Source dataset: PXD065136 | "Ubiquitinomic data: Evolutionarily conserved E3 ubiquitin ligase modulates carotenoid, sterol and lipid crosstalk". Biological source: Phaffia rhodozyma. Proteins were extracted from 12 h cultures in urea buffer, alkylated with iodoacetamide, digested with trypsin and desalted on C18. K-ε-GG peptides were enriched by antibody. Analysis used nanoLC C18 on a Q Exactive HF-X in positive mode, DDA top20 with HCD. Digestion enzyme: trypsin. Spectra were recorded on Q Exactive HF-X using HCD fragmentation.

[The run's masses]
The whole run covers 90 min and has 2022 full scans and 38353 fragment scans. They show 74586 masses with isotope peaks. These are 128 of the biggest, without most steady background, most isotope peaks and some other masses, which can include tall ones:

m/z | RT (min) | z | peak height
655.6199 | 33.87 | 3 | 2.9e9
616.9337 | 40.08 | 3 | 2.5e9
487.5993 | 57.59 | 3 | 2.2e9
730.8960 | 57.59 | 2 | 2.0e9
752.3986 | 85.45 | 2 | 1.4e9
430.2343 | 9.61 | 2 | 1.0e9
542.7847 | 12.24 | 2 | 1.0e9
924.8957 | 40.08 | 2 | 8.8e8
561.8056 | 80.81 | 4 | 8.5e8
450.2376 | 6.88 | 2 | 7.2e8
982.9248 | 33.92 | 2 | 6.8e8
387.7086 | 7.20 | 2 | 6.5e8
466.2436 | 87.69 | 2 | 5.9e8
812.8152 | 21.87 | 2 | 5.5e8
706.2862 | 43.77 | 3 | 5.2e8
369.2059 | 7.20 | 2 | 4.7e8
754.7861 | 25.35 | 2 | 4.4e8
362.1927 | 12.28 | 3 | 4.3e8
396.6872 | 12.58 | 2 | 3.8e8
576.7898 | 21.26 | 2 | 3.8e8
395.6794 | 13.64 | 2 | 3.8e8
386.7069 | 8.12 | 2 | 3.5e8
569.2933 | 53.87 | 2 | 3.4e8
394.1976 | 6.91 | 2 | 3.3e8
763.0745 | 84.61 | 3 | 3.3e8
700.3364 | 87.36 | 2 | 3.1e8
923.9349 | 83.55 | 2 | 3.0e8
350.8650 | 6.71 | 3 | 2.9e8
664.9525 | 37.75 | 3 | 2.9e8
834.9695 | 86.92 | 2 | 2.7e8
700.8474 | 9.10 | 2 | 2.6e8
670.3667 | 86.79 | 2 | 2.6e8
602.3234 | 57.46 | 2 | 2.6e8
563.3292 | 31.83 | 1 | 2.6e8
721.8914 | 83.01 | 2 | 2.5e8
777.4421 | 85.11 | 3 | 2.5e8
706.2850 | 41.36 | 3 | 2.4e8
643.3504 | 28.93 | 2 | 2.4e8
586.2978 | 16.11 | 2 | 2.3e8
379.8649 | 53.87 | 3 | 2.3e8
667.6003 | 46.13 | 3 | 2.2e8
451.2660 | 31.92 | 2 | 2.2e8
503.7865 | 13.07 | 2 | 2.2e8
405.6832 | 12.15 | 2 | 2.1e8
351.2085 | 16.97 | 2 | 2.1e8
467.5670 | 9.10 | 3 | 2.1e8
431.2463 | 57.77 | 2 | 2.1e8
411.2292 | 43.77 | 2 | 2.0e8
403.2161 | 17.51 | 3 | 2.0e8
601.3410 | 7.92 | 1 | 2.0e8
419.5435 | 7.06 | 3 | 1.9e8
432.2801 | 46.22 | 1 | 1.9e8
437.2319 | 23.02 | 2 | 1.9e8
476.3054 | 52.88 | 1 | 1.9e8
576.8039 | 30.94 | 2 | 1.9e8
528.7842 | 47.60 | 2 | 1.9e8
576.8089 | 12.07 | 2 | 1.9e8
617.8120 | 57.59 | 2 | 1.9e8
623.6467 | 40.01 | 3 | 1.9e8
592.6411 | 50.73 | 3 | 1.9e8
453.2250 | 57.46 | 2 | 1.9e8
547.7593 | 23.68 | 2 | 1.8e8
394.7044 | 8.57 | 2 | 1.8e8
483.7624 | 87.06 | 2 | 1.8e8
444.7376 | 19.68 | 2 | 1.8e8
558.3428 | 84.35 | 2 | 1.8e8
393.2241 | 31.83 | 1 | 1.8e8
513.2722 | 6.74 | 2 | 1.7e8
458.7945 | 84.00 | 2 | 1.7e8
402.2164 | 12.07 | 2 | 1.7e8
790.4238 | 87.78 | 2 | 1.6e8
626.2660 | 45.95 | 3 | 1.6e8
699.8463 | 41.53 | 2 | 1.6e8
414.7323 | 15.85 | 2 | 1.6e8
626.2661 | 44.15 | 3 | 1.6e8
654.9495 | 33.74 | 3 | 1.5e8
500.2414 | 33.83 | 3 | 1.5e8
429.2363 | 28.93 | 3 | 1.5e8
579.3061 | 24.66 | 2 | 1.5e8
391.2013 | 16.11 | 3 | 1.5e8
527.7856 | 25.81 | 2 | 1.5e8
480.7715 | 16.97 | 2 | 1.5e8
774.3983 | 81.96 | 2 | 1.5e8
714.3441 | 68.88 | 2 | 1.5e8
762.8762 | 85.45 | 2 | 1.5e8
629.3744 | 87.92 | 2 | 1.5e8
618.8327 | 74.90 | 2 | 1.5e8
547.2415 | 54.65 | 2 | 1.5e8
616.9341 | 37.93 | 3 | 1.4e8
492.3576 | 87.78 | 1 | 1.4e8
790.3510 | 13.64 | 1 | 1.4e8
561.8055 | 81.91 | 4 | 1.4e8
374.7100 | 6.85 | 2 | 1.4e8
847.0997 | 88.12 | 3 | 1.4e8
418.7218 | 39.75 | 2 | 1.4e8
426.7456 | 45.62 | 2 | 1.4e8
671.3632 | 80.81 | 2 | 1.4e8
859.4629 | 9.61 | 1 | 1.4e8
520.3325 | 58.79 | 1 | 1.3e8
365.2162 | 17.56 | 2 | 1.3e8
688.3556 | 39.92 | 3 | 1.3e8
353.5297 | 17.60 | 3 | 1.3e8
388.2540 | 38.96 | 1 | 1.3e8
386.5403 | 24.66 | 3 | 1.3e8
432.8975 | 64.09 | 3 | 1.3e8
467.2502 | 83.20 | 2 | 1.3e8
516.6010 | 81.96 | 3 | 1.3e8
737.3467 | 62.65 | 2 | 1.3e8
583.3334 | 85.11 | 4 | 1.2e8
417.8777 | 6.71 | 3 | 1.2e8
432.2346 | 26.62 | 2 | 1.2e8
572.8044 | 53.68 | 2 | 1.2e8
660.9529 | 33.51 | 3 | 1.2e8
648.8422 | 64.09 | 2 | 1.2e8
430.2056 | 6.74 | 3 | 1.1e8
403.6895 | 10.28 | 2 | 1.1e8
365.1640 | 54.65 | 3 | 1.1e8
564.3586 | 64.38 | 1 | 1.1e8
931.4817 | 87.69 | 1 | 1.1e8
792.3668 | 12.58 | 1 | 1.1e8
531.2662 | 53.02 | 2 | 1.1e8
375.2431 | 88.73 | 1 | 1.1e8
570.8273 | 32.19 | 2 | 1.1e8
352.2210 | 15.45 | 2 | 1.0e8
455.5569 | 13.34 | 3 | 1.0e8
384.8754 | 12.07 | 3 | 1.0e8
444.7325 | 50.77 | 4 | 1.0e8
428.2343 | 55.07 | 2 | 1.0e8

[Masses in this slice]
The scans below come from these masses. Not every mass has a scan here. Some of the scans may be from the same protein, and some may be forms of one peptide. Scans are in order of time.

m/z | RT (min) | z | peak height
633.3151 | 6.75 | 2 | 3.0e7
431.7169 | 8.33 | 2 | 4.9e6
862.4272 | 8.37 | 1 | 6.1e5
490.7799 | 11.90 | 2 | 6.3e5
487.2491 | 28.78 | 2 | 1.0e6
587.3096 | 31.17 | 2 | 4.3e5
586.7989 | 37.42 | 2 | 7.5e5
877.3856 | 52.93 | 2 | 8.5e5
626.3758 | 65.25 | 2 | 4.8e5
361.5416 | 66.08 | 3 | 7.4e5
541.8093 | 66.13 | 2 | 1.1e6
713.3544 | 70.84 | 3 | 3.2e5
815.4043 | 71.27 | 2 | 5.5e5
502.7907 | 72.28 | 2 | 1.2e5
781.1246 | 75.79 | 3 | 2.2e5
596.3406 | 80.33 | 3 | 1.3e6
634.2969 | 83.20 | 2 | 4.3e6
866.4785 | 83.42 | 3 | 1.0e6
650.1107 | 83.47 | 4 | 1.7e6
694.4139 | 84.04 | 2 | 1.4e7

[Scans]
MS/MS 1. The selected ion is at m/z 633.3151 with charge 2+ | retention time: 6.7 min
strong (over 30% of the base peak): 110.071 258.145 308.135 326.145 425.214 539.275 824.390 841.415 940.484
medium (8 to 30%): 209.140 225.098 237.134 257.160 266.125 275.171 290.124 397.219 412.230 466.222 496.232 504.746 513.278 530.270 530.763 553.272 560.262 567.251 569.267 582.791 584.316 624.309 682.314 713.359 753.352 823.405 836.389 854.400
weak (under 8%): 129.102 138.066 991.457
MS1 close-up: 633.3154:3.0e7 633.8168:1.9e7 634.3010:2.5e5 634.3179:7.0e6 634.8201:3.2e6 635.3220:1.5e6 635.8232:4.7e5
Suggested sequence: TSHVQEATHQK
Confidence: 99%
Protein: MICOS complex subunit MIC60 (A0A0F7SIR0, Phaffia rhodozyma)
Peak annotations:
  110.07 imm(H)
  129.10 y1-H2O
  209.14 internal HV-CO
  225.10 internal SH
  237.13 internal HV
  257.16 y2-H2O
  258.15 y2-NH3
  266.13 internal HQ
  275.17 y2
  308.14 b3-H2O
  326.15 b3
  397.22 a4
  412.23 y3
  425.21 b4
  496.23 b9++
  513.28 y4
  530.27 y9-H2O++
  530.76 y9-NH3++
  539.28 y9++
  553.27 b5
  560.26 b10++
  582.79 y10++
  584.32 y5
  624.31 precursor-H2O++
  682.31 b6
  713.36 y6
  753.35 b7
  823.41 y7-H2O
  824.39 y7-NH3
  836.39 b8-H2O
  841.42 y7
  854.40 b8
  940.48 y8
  991.46 b9

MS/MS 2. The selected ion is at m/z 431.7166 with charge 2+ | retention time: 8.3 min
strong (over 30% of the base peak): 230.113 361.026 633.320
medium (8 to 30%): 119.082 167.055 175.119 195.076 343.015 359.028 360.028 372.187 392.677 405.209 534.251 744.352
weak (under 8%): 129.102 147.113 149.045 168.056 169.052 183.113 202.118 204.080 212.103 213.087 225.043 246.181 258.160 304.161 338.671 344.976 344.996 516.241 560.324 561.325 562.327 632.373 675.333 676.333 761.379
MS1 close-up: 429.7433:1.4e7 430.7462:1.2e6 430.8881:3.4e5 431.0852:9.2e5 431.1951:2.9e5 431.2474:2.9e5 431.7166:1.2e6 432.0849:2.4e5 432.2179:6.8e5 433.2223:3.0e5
Suggested sequence: TQVETER
Confidence: 99%
Protein: MICOS complex subunit MIC60 (A0A0F7SIR0, Phaffia rhodozyma)
Peak annotations:
  175.12 y1
  202.12 a2
  212.10 b2-H2O
  213.09 b2-NH3
  230.11 b2
  304.16 y2
  372.19 y6-H2O++
  405.21 y3
  516.24 y4-H2O
  534.25 y4
  633.32 y5
  744.35 y6-NH3
  761.38 y6

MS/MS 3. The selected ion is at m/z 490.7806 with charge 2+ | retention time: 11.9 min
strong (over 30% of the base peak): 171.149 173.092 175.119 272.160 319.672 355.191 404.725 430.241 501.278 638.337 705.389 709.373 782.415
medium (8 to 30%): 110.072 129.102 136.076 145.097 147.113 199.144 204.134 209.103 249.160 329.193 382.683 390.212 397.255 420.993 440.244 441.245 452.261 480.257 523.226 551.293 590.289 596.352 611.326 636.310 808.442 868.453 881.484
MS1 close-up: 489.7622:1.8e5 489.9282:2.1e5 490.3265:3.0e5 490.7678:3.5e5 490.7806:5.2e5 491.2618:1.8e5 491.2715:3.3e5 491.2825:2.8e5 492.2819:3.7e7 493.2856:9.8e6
Suggested sequence: VVGEAQHIK
Confidence: 99%
Protein: MICOS complex subunit MIC60 (A0A0F7SIR0, Phaffia rhodozyma)
Peak annotations:
  110.07 imm(H)
  129.10 y1-H2O
  147.11 y1
  171.15 a2
  199.14 b2
  397.26 y3
  441.25 y8++
  596.35 y5
  782.42 y7
  881.48 y8

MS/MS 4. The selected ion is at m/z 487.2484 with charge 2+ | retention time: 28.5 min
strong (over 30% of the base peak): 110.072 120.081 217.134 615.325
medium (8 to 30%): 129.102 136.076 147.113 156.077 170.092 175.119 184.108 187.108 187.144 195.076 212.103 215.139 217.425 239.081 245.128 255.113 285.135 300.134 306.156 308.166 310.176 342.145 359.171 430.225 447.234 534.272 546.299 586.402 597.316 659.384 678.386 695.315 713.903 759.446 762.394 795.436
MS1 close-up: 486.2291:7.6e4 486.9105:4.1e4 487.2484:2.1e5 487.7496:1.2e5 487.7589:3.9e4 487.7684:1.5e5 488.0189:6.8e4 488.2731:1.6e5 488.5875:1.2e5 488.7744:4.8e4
Suggested sequence: NPFPAHYK
Confidence: 99%
Protein: Protein transport protein SEC23 (A0A0F7SNX4, Phaffia rhodozyma)
Peak annotations:
  110.07 imm(H)
  120.08 imm(F)
  129.10 y1-H2O
  136.08 imm(Y)
  147.11 y1
  184.11 a2
  195.08 b2-NH3
  212.10 b2
  217.13 internal PF-CO
  245.13 internal PF
  306.16 internal PAH
  308.17 y5++
  310.18 y2
  342.15 b3-NH3
  359.17 b3
  430.23 y7++
  447.23 y3
  615.33 y5
  762.39 y6

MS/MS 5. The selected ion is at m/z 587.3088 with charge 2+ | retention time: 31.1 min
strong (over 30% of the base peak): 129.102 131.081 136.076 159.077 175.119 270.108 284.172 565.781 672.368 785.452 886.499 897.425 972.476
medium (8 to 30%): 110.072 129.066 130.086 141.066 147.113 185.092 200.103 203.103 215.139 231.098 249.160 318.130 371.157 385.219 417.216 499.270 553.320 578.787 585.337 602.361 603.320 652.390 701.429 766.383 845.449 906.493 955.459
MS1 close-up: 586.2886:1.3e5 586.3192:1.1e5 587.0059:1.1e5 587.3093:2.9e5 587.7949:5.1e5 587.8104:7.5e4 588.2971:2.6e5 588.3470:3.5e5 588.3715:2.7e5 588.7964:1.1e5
Suggested sequence: ASETISSLTHK
Confidence: 99%
Protein: MICOS complex subunit MIC60 (A0A0F7SIR0, Phaffia rhodozyma)
Peak annotations:
  110.07 imm(H)
  129.10 y1-H2O
  130.09 y1-NH3
  131.08 a2
  141.07 b2-H2O
  147.11 y1
  159.08 b2
  203.10 internal ET-CO
  215.14 internal TI
  231.10 internal ET
  270.11 b3-H2O
  284.17 y2
  318.13 internal SET
  371.16 b4-H2O
  385.22 y3
  499.27 y9-H2O++
  585.34 y5
  672.37 y6
  785.45 y7
  886.50 y8

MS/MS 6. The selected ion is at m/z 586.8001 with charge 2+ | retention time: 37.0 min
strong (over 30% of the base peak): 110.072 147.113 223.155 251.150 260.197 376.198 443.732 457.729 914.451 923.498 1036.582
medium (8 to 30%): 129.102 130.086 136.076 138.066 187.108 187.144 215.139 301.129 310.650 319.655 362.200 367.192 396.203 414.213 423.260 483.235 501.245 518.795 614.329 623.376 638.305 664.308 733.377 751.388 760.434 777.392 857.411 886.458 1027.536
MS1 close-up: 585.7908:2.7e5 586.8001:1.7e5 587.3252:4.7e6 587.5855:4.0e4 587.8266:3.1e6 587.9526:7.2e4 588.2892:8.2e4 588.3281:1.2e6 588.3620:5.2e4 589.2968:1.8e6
Suggested sequence: TLTPDANGDLR
Confidence: 60%
Protein: Protein transport protein SEC23 (A0A0F7SNX4, Phaffia rhodozyma), if the peptide is right
Peak annotations:
  187.14 a2
  215.14 b2
  857.41 y8

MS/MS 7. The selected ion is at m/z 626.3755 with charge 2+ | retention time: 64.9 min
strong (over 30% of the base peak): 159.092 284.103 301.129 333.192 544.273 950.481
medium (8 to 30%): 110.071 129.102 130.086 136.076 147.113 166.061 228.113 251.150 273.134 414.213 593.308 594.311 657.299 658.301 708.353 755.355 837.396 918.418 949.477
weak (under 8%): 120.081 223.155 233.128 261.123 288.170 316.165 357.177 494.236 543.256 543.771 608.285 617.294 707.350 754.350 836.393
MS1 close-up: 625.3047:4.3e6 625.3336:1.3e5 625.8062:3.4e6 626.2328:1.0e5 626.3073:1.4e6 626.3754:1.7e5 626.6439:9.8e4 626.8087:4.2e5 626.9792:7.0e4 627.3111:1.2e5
Suggested sequence: ISGVIGHVISAAK
Confidence: 60%
Protein: Protein transport protein SEC23 (A0A0F7SNX4, Phaffia rhodozyma), if the peptide is right
Peak annotations:
  110.07 imm(H)
  129.10 y1-H2O
  130.09 y1-NH3
  147.11 y1
Apparently also in the isolation window: YHLENPYWK (2+, m/z 625.30): b2 301.13, y2 333.19, b3 414.21, b4 543.26, y4 593.31, b5 657.30, y5 707.35, b6 754.35, y6 836.39, y7 949.48

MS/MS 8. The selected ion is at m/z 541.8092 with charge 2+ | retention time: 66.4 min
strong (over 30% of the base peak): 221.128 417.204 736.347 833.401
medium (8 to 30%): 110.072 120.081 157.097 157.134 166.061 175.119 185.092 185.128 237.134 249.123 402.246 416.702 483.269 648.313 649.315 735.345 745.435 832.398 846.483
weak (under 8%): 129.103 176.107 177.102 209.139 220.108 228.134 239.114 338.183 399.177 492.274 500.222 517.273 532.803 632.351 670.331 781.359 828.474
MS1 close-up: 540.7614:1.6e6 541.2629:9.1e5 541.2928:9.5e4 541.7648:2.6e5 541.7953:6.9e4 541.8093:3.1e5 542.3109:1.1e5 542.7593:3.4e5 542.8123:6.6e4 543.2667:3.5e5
Suggested sequence: VHTLWSALR
Confidence: 99%
Protein: MICOS complex subunit MIC60 (A0A0F7SIR0, Phaffia rhodozyma)
Peak annotations:
  110.07 imm(H)
  175.12 y1
  209.14 a2
  237.13 b2
  338.18 b3
  483.27 y8-H2O++
  492.27 y8++
  532.80 precursor-H2O++
  632.35 y5
  745.44 y6
  828.47 y7-H2O
  846.48 y7
Apparently also in the isolation window: TFPSMDNLR (2+, m/z 540.76): b2 249.12, y3 402.25, y4 517.27, y5 648.31, y6 735.35, y7 832.40

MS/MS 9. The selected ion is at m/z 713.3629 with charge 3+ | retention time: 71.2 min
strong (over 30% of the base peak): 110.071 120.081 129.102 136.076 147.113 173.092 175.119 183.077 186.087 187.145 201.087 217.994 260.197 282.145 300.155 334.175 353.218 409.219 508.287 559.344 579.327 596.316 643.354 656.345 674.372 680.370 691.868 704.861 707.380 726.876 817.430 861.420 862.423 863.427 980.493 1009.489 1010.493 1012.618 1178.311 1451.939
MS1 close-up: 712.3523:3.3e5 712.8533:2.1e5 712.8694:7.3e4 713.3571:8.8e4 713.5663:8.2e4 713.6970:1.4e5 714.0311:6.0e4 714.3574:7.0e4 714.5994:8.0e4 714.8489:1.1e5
Suggested sequence: EAVVESAHQASNQLDAIDLK
Confidence: 90%
Protein: MICOS complex subunit MIC60 (A0A0F7SIR0, Phaffia rhodozyma)
Peak annotations:
  110.07 imm(H)
  129.10 y1-H2O
  147.11 y1
  173.09 a2
  183.08 b2-H2O
  201.09 b2
  260.20 y2
  282.15 b3-H2O
  300.16 b3
  559.34 y5
  674.37 y6
  726.88 y13++
  861.42 y16-H2O++

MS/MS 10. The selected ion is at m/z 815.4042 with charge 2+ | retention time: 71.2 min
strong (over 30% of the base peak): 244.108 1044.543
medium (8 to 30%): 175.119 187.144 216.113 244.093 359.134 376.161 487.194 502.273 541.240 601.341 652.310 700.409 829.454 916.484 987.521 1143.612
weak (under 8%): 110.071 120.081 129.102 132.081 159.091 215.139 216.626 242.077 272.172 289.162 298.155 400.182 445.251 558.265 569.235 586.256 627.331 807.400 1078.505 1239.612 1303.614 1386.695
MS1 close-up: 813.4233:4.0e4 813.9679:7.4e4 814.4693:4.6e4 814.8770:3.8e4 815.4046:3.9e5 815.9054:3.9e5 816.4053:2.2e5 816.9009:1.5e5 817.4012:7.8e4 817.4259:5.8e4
Suggested sequence: GWDQVGASEVVGGVNR
Confidence: 99%
Protein: MICOS complex subunit MIC60 (A0A0F7SIR0, Phaffia rhodozyma)
Peak annotations:
  159.09 imm(W)
  175.12 y1
  216.11 a2
  244.09 internal DQ
  244.11 b2
  289.16 y2
  359.13 b3
  400.18 internal DQVG
  445.25 y4
  487.19 b4
  502.27 y5
  558.27 a5
  569.24 b5-NH3
  586.26 b5
  601.34 y6
  627.33 y13-H2O++
  700.41 y7
  829.45 y8
  916.48 y9
  987.52 y10
  1044.54 y11
  1143.61 y12
  1386.70 y14

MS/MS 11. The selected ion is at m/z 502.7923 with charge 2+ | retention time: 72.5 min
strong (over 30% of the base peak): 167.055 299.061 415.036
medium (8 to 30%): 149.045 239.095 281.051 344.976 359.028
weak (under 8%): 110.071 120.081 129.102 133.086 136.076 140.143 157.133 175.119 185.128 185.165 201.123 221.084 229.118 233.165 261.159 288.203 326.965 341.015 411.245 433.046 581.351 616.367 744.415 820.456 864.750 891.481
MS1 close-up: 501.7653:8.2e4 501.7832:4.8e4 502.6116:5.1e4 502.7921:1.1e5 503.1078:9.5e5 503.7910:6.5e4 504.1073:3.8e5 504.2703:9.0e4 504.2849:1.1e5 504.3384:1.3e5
Suggested sequence: ALGFVEQLK
Confidence: 90%
Protein: MICOS complex subunit MIC60 (A0A0F7SIR0, Phaffia rhodozyma)
Peak annotations:
  120.08 imm(F)
  129.10 y1-H2O
  157.13 a2
  185.13 b2
  616.37 y5
  820.46 y7

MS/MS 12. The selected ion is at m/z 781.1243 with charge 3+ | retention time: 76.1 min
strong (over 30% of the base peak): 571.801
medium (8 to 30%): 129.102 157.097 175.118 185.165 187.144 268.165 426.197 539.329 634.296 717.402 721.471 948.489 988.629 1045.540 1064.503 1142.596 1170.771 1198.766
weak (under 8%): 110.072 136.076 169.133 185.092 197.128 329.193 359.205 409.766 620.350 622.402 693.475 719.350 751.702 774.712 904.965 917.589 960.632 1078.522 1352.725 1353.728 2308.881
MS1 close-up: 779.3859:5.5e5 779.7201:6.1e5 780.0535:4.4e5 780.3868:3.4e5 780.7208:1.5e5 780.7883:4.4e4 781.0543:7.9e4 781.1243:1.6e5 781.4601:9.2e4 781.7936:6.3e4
Suggested sequence: RVVPVAVPVAPLPPSGSPPPPPGR isolated at M+1
Confidence: 99%
Protein: MICOS complex subunit MIC60 (A0A0F7SIR0, Phaffia rhodozyma)
Peak annotations:
  157.10 internal PS-CO
  169.13 internal VP-CO
  175.12 y1
  185.09 internal PS
  197.13 internal VP
  268.17 internal PVA
  329.19 y3
  359.21 y7++
  409.77 b8++
  426.20 internal PPSGS
  571.80 y12++
  620.35 y6
  622.40 b6
  693.48 a7
  717.40 y7
  721.47 b7
  917.59 b9
  948.49 y10
  960.63 a10
  988.63 b10
  1045.54 y11
  1142.60 y12
  1170.77 a12
  1198.77 b12
  1352.73 y14
  1353.73 y14 M+1

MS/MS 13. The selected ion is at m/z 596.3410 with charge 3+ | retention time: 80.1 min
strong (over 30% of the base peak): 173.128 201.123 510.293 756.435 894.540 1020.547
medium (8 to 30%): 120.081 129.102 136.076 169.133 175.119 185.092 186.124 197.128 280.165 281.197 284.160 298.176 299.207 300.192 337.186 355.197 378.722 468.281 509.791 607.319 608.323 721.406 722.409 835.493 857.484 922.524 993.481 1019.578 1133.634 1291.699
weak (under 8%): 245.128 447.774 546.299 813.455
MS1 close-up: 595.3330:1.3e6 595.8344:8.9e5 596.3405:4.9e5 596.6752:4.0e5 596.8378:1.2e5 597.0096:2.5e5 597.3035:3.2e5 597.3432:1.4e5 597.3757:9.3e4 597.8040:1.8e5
Suggested sequence: TVVPVSALYTPLK[+114.0429]ER
Confidence: 99%
Protein: Protein transport protein SEC23 (A0A0F7SNX4, Phaffia rhodozyma)
Peak annotations:
  136.08 imm(Y)
  169.13 internal VP-CO
  173.13 a2
  175.12 y1
  197.13 internal VP
  201.12 b2
  284.16 internal PVS
  300.19 b3
  355.20 internal PVSA
  378.72 y5++
  468.28 internal PVSAL
  546.30 y3
  756.44 y5
  857.48 y6
  1020.55 y7
  1133.63 y8
  1291.70 y10

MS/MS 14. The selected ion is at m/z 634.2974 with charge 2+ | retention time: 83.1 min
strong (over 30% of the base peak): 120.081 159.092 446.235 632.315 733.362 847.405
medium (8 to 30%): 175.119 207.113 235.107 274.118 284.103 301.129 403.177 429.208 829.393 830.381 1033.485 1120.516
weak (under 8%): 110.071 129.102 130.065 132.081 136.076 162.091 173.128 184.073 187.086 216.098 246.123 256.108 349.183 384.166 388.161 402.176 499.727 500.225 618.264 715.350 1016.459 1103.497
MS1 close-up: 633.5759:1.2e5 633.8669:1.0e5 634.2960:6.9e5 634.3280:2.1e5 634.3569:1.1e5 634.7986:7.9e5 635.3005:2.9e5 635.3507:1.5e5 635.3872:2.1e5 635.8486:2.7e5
Suggested sequence: FSWNTWPSSR
Confidence: 99%
Protein: Protein transport protein SEC23 (A0A0F7SNX4, Phaffia rhodozyma)
Peak annotations:
  120.08 imm(F)
  159.09 imm(W)
  175.12 y1
  207.11 a2
  216.10 internal NT
  235.11 b2
  246.12 internal SW-CO
  256.11 internal SW-H2O
  274.12 internal SW
  301.13 internal WN
  349.18 y3
  384.17 internal WNT-H2O
  388.16 internal SWN
  402.18 internal WNT
  403.18 b3-H2O
  429.21 y4-NH3
  446.24 y4
  618.26 b5-H2O
  632.32 y5
  715.35 y6-H2O
  733.36 y6
  829.39 y7-H2O
  830.38 y7-NH3
  847.41 y7
  1016.46 y8-NH3
  1033.49 y8
  1103.50 y9-NH3
  1120.52 y9

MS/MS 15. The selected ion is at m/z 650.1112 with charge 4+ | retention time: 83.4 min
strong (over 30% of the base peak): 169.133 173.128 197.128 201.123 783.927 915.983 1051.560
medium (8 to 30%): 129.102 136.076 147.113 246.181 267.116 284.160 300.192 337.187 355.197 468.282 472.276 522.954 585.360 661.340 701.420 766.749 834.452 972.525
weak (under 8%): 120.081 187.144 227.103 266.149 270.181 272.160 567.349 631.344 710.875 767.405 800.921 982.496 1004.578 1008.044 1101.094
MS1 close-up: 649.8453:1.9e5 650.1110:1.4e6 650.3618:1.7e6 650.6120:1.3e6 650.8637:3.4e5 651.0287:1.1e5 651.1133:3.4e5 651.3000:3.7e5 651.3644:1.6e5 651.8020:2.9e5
Relative to scan 13, this peptide measures about 810.41 Da heavier. Recurring here: scan 13's b2 and b3. Shifted by that mass, divided by the ion's charge: scan 13's y5++ to 783.93 (y12++ here).
Suggested sequence: TVVPVSALYTPLK[+114.0429]EREDLPEVK
Confidence: 99%
Protein: Protein transport protein SEC23 (A0A0F7SNX4, Phaffia rhodozyma)
Peak annotations:
  129.10 y1-H2O
  136.08 imm(Y)
  147.11 y1
  169.13 internal VP-CO
  173.13 a2
  197.13 internal VP
  201.12 b2
  227.10 internal PE
  246.18 y2
  266.15 internal PVS-H2O
  272.16 internal SAL
  284.16 internal PVS
  300.19 b3
  355.20 internal PVSA
  468.28 internal PVSAL
  472.28 y4
  522.95 y12+++
  567.35 y5-H2O
  585.36 y5
  631.34 internal PVSALY
  766.75 y19+++
  783.93 y12++
  834.45 y13++
  915.98 y14++
  972.53 y15++
  1008.04 y16++
  1051.56 y17++
  1101.09 y18++

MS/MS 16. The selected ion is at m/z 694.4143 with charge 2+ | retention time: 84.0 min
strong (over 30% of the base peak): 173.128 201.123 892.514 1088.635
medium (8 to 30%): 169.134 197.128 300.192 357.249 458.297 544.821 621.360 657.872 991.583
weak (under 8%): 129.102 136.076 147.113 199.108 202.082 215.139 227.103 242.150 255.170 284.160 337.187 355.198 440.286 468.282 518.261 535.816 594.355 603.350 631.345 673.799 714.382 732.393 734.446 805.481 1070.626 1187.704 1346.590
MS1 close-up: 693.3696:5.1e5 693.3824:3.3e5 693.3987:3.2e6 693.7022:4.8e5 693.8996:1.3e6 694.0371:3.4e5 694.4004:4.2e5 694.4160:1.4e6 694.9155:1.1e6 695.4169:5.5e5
Relative to scan 13, the neutral mass is about 399.19 Da lighter. Recurring here: that scan's b2 and b3. Moved by the same mass: scan 13's y3 to 147.11 (y1 here), y5 to 357.25 (y3 here), y6 to 458.30 (y4 here), y7 to 621.36 (y5 here), y8 to 734.45 (y6 here).
Suggested sequence: TVVPVSALYTPLK
Confidence: 99%
Protein: Protein transport protein SEC23 (A0A0F7SNX4, Phaffia rhodozyma)
Peak annotations:
  129.10 y1-H2O
  136.08 imm(Y)
  147.11 y1
  169.13 internal VP-CO
  173.13 a2
  197.13 internal VP
  199.11 internal TP
  201.12 b2
  284.16 internal PVS
  300.19 b3
  355.20 internal PVSA
  357.25 y3
  440.29 y4-H2O
  458.30 y4
  468.28 internal PVSAL
  535.82 y10-H2O++
  544.82 y10++
  594.36 y11++
  603.35 y5-H2O
  621.36 y5
  631.35 internal PVSALY
  734.45 y6
  805.48 y7
  892.51 y8
  991.58 y9
  1070.63 y10-H2O
  1088.64 y10
  1187.70 y11

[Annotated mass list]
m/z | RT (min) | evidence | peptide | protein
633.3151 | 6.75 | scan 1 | TSHVQEATHQK | MICOS complex subunit MIC60 (A0A0F7SIR0)
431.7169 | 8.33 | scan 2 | TQVETER | MICOS complex subunit MIC60 (A0A0F7SIR0)
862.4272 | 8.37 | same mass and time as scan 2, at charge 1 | TQVETER | MICOS complex subunit MIC60 (A0A0F7SIR0)
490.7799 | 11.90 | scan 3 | VVGEAQHIK | MICOS complex subunit MIC60 (A0A0F7SIR0)
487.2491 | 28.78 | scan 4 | NPFPAHYK | Protein transport protein SEC23 (A0A0F7SNX4)
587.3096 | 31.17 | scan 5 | ASETISSLTHK | MICOS complex subunit MIC60 (A0A0F7SIR0)
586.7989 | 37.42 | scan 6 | TLTPDANGDLR (uncertain) | Protein transport protein SEC23 (A0A0F7SNX4), if the peptide is right
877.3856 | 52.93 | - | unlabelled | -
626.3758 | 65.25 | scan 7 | ISGVIGHVISAAK (uncertain) | Protein transport protein SEC23 (A0A0F7SNX4), if the peptide is right
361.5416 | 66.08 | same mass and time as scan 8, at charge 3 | VHTLWSALR | MICOS complex subunit MIC60 (A0A0F7SIR0)
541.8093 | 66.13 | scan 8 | VHTLWSALR | MICOS complex subunit MIC60 (A0A0F7SIR0)
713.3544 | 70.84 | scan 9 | EAVVESAHQASNQLDAIDLK | MICOS complex subunit MIC60 (A0A0F7SIR0)
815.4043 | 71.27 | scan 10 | GWDQVGASEVVGGVNR | MICOS complex subunit MIC60 (A0A0F7SIR0)
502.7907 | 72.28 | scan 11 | ALGFVEQLK | MICOS complex subunit MIC60 (A0A0F7SIR0)
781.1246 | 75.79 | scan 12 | RVVPVAVPVAPLPPSGSPPPPPGR isolated at M+1 | MICOS complex subunit MIC60 (A0A0F7SIR0)
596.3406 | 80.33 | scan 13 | TVVPVSALYTPLK[+114.0429]ER | Protein transport protein SEC23 (A0A0F7SNX4)
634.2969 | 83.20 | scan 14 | FSWNTWPSSR | Protein transport protein SEC23 (A0A0F7SNX4)
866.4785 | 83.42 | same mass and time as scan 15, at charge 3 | TVVPVSALYTPLK[+114.0429]EREDLPEVK | Protein transport protein SEC23 (A0A0F7SNX4)
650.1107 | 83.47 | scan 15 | TVVPVSALYTPLK[+114.0429]EREDLPEVK | Protein transport protein SEC23 (A0A0F7SNX4)
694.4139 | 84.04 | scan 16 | TVVPVSALYTPLK | Protein transport protein SEC23 (A0A0F7SNX4)

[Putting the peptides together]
- Scans 1, 2, 3, 5, 8, 9, 10, 11 and 12: 9 peptides of MICOS complex subunit MIC60 (A0A0F7SIR0, Phaffia rhodozyma). These scans cover residues 52-75, 133-148, 196-206, 284-292, 310-320, 375-383, 402-421, 717-723 and 757-765 of its 938 residues.
- Scans 4, 13, 14, 15 and 16: 5 peptides of Protein transport protein SEC23 (A0A0F7SNX4, Phaffia rhodozyma). These scans cover residues 14-23, 29-50 and 85-92 of its 762 residues. Scans 6 and 7 may belong here too.